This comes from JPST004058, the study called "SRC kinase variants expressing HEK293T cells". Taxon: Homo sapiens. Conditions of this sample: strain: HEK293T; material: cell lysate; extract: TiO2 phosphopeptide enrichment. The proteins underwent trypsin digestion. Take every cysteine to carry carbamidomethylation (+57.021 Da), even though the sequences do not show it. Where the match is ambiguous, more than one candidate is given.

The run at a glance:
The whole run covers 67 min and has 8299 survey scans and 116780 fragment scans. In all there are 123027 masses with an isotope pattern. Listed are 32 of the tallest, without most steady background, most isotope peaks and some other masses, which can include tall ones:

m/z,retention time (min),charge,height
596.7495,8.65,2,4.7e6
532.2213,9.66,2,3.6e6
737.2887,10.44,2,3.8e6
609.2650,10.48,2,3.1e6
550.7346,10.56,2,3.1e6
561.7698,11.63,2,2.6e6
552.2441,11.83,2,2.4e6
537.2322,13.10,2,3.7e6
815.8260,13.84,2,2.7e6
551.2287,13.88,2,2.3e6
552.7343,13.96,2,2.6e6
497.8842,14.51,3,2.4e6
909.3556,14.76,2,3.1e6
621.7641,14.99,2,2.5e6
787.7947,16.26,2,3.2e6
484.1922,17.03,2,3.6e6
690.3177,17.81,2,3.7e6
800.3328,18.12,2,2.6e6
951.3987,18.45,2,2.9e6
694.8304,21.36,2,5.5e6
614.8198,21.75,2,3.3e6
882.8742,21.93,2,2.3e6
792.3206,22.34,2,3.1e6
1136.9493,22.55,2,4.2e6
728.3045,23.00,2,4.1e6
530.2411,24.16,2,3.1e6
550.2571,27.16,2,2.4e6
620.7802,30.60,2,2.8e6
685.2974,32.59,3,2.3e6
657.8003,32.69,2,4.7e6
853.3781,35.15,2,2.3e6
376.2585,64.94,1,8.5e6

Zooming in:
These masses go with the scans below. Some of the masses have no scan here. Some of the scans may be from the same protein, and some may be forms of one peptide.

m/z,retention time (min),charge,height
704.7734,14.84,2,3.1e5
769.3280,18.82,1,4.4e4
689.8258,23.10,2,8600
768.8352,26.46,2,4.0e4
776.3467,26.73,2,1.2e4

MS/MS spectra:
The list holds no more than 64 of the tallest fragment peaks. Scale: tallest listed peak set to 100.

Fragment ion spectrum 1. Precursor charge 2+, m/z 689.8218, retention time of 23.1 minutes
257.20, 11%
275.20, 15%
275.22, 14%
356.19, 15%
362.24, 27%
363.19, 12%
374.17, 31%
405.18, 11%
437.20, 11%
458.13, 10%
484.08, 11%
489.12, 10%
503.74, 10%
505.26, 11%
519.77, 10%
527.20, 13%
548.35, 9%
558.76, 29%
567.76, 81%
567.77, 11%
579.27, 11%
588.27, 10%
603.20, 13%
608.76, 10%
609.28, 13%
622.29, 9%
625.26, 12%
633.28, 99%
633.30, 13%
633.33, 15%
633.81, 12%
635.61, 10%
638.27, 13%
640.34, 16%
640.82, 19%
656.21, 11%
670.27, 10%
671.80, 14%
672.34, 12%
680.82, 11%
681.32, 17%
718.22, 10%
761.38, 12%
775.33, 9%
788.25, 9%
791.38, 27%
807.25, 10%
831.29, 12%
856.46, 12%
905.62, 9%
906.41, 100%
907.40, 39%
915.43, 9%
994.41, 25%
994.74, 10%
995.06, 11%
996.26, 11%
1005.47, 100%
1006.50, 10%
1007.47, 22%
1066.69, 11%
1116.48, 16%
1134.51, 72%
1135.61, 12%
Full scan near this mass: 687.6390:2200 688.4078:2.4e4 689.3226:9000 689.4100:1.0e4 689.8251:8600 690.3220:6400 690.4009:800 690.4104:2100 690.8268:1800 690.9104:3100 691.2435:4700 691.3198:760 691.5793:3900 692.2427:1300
Explained peaks:
275.20 → y2
362.24 → y3
548.35 → y5
791.38 → y6
906.41 → y7
1005.47 → y8
1134.51 → y9
567.76 → y9^2
633.28 → y10^2
374.17 → b3
588.27 → b5
831.29 → b6
1116.48 → y9-H2O
558.76 → y9-H2O^2
640.82 → precursor-H3PO4^2
680.82 → precursor-H2O^2
458.13 → internal VDY(ph)
681.32 → precursor-H2O^2 13C
Candidate peptides:
1) IMEVDY(ph)SVSKK | 99%

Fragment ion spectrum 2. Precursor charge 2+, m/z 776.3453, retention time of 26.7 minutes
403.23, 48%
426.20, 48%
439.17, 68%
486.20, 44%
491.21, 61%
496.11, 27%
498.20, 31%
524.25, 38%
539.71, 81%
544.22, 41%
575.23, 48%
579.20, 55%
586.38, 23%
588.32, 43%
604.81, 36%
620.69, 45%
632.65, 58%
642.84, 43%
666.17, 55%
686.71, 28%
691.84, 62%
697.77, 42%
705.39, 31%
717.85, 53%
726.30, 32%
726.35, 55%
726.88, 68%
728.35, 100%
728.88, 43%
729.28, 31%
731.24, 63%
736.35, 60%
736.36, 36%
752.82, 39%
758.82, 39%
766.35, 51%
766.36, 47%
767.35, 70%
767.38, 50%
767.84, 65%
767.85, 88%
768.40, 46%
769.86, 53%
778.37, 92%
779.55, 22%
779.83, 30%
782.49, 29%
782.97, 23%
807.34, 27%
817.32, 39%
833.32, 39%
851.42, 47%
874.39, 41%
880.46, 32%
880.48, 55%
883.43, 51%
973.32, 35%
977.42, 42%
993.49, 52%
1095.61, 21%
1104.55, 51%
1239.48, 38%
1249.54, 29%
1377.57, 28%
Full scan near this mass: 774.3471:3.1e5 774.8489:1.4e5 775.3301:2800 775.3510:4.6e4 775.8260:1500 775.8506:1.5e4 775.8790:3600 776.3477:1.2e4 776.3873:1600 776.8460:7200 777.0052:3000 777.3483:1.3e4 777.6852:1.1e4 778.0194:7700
Explained peaks:
403.23 → y3
588.32 → y5
1239.48 → y9
833.32 → b6
539.71 → b8^2
575.23 → b9^2
1377.57 → b11
767.35 → precursor-H2O^2
767.84 → precursor-NH3^2
767.85 → precursor-H2O^2 13C
Candidate peptides:
1) GRVYNY(ph)MNAVER | 65%
2) GRVY(ph)NYMNAVER | 30%
These differ only in where the modification sits.

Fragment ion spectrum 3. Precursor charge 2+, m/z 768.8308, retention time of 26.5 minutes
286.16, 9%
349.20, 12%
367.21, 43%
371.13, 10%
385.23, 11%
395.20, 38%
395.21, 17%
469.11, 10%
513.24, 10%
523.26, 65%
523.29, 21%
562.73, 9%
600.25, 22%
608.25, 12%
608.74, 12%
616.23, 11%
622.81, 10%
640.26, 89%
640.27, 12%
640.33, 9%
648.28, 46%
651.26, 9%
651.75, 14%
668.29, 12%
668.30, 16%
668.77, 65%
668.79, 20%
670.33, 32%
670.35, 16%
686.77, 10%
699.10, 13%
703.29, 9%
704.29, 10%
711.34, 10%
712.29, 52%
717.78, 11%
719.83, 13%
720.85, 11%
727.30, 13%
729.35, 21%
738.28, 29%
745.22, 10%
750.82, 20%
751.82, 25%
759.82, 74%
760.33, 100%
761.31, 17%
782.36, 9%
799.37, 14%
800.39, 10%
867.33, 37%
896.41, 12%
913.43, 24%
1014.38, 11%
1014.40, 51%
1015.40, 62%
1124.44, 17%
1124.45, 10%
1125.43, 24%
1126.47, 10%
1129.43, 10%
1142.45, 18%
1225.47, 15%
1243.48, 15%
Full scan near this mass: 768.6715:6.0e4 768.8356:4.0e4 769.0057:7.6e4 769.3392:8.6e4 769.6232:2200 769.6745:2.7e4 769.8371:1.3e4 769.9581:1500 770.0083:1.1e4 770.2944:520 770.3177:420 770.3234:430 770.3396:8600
Explained peaks:
738.28 → y5
867.33 → y6
1014.40 → y7
1142.45 → y8
640.26 → y9^2
668.77 → y10^2
712.29 → y11^2
395.20 → b4
523.26 → b5
670.33 → b6
799.37 → b7
913.43 → b8
1243.48 → b10
1124.45 → y8-H2O
1125.43 → y8-NH3
562.73 → y8-H2O^2
703.29 → y11-H2O^2
782.36 → b7-NH3
1225.47 → b10-H2O
686.77 → b11-H2O^2
367.21 → a4
719.83 → precursor-H3PO4^2
759.82 → precursor-H2O^2
760.33 → precursor-NH3^2
1015.40 → y7 13C
Candidate peptides:
1) LSGHQFENY(ph)SFK | 99%

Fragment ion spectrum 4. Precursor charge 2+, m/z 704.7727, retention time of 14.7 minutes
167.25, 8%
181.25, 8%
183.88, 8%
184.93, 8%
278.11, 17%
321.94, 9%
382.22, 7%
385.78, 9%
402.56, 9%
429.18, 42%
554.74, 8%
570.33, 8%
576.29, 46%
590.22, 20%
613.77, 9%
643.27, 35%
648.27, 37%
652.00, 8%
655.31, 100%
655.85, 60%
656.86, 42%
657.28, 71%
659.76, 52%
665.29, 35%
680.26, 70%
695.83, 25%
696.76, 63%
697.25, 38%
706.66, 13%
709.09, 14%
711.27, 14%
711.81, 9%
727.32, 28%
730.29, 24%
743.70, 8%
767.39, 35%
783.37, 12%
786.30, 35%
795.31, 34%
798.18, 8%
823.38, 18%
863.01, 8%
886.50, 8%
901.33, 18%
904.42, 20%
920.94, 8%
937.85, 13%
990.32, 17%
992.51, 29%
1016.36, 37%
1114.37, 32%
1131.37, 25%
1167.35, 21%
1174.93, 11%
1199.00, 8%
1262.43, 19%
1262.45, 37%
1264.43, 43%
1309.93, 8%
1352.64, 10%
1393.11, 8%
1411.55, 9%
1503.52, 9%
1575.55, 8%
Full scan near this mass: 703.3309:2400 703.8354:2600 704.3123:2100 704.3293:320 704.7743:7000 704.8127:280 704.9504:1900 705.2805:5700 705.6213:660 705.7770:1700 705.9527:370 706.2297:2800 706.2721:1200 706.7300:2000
Explained peaks:
680.26 → y6
1167.35 → y9
786.30 → b6
901.33 → b7
1016.36 → b8
1131.37 → b9
1262.43 → b10
711.27 → b5-H2O
1114.37 → b9-NH3
Candidate peptides:
1) KIY(ph)EDGDDDMK | 99%

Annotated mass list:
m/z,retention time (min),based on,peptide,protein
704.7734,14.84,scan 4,KIY(ph)EDGDDDMK,CACYBP
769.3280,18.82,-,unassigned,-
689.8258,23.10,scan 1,IMEVDY(ph)SVSKK,IGF2BP2
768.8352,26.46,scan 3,LSGHQFENY(ph)SFK,IGF2BP2
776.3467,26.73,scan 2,GRVYNY(ph)MNAVER (site uncertain),SPECC1L

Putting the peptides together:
- Scans 1 and 3: 2 peptides of Insulin-like growth factor 2 mRNA-binding protein 2 (IGF2BP2, Q9Y6M1). These scans cover residues 68-78 and 140-151 of its 599 residues.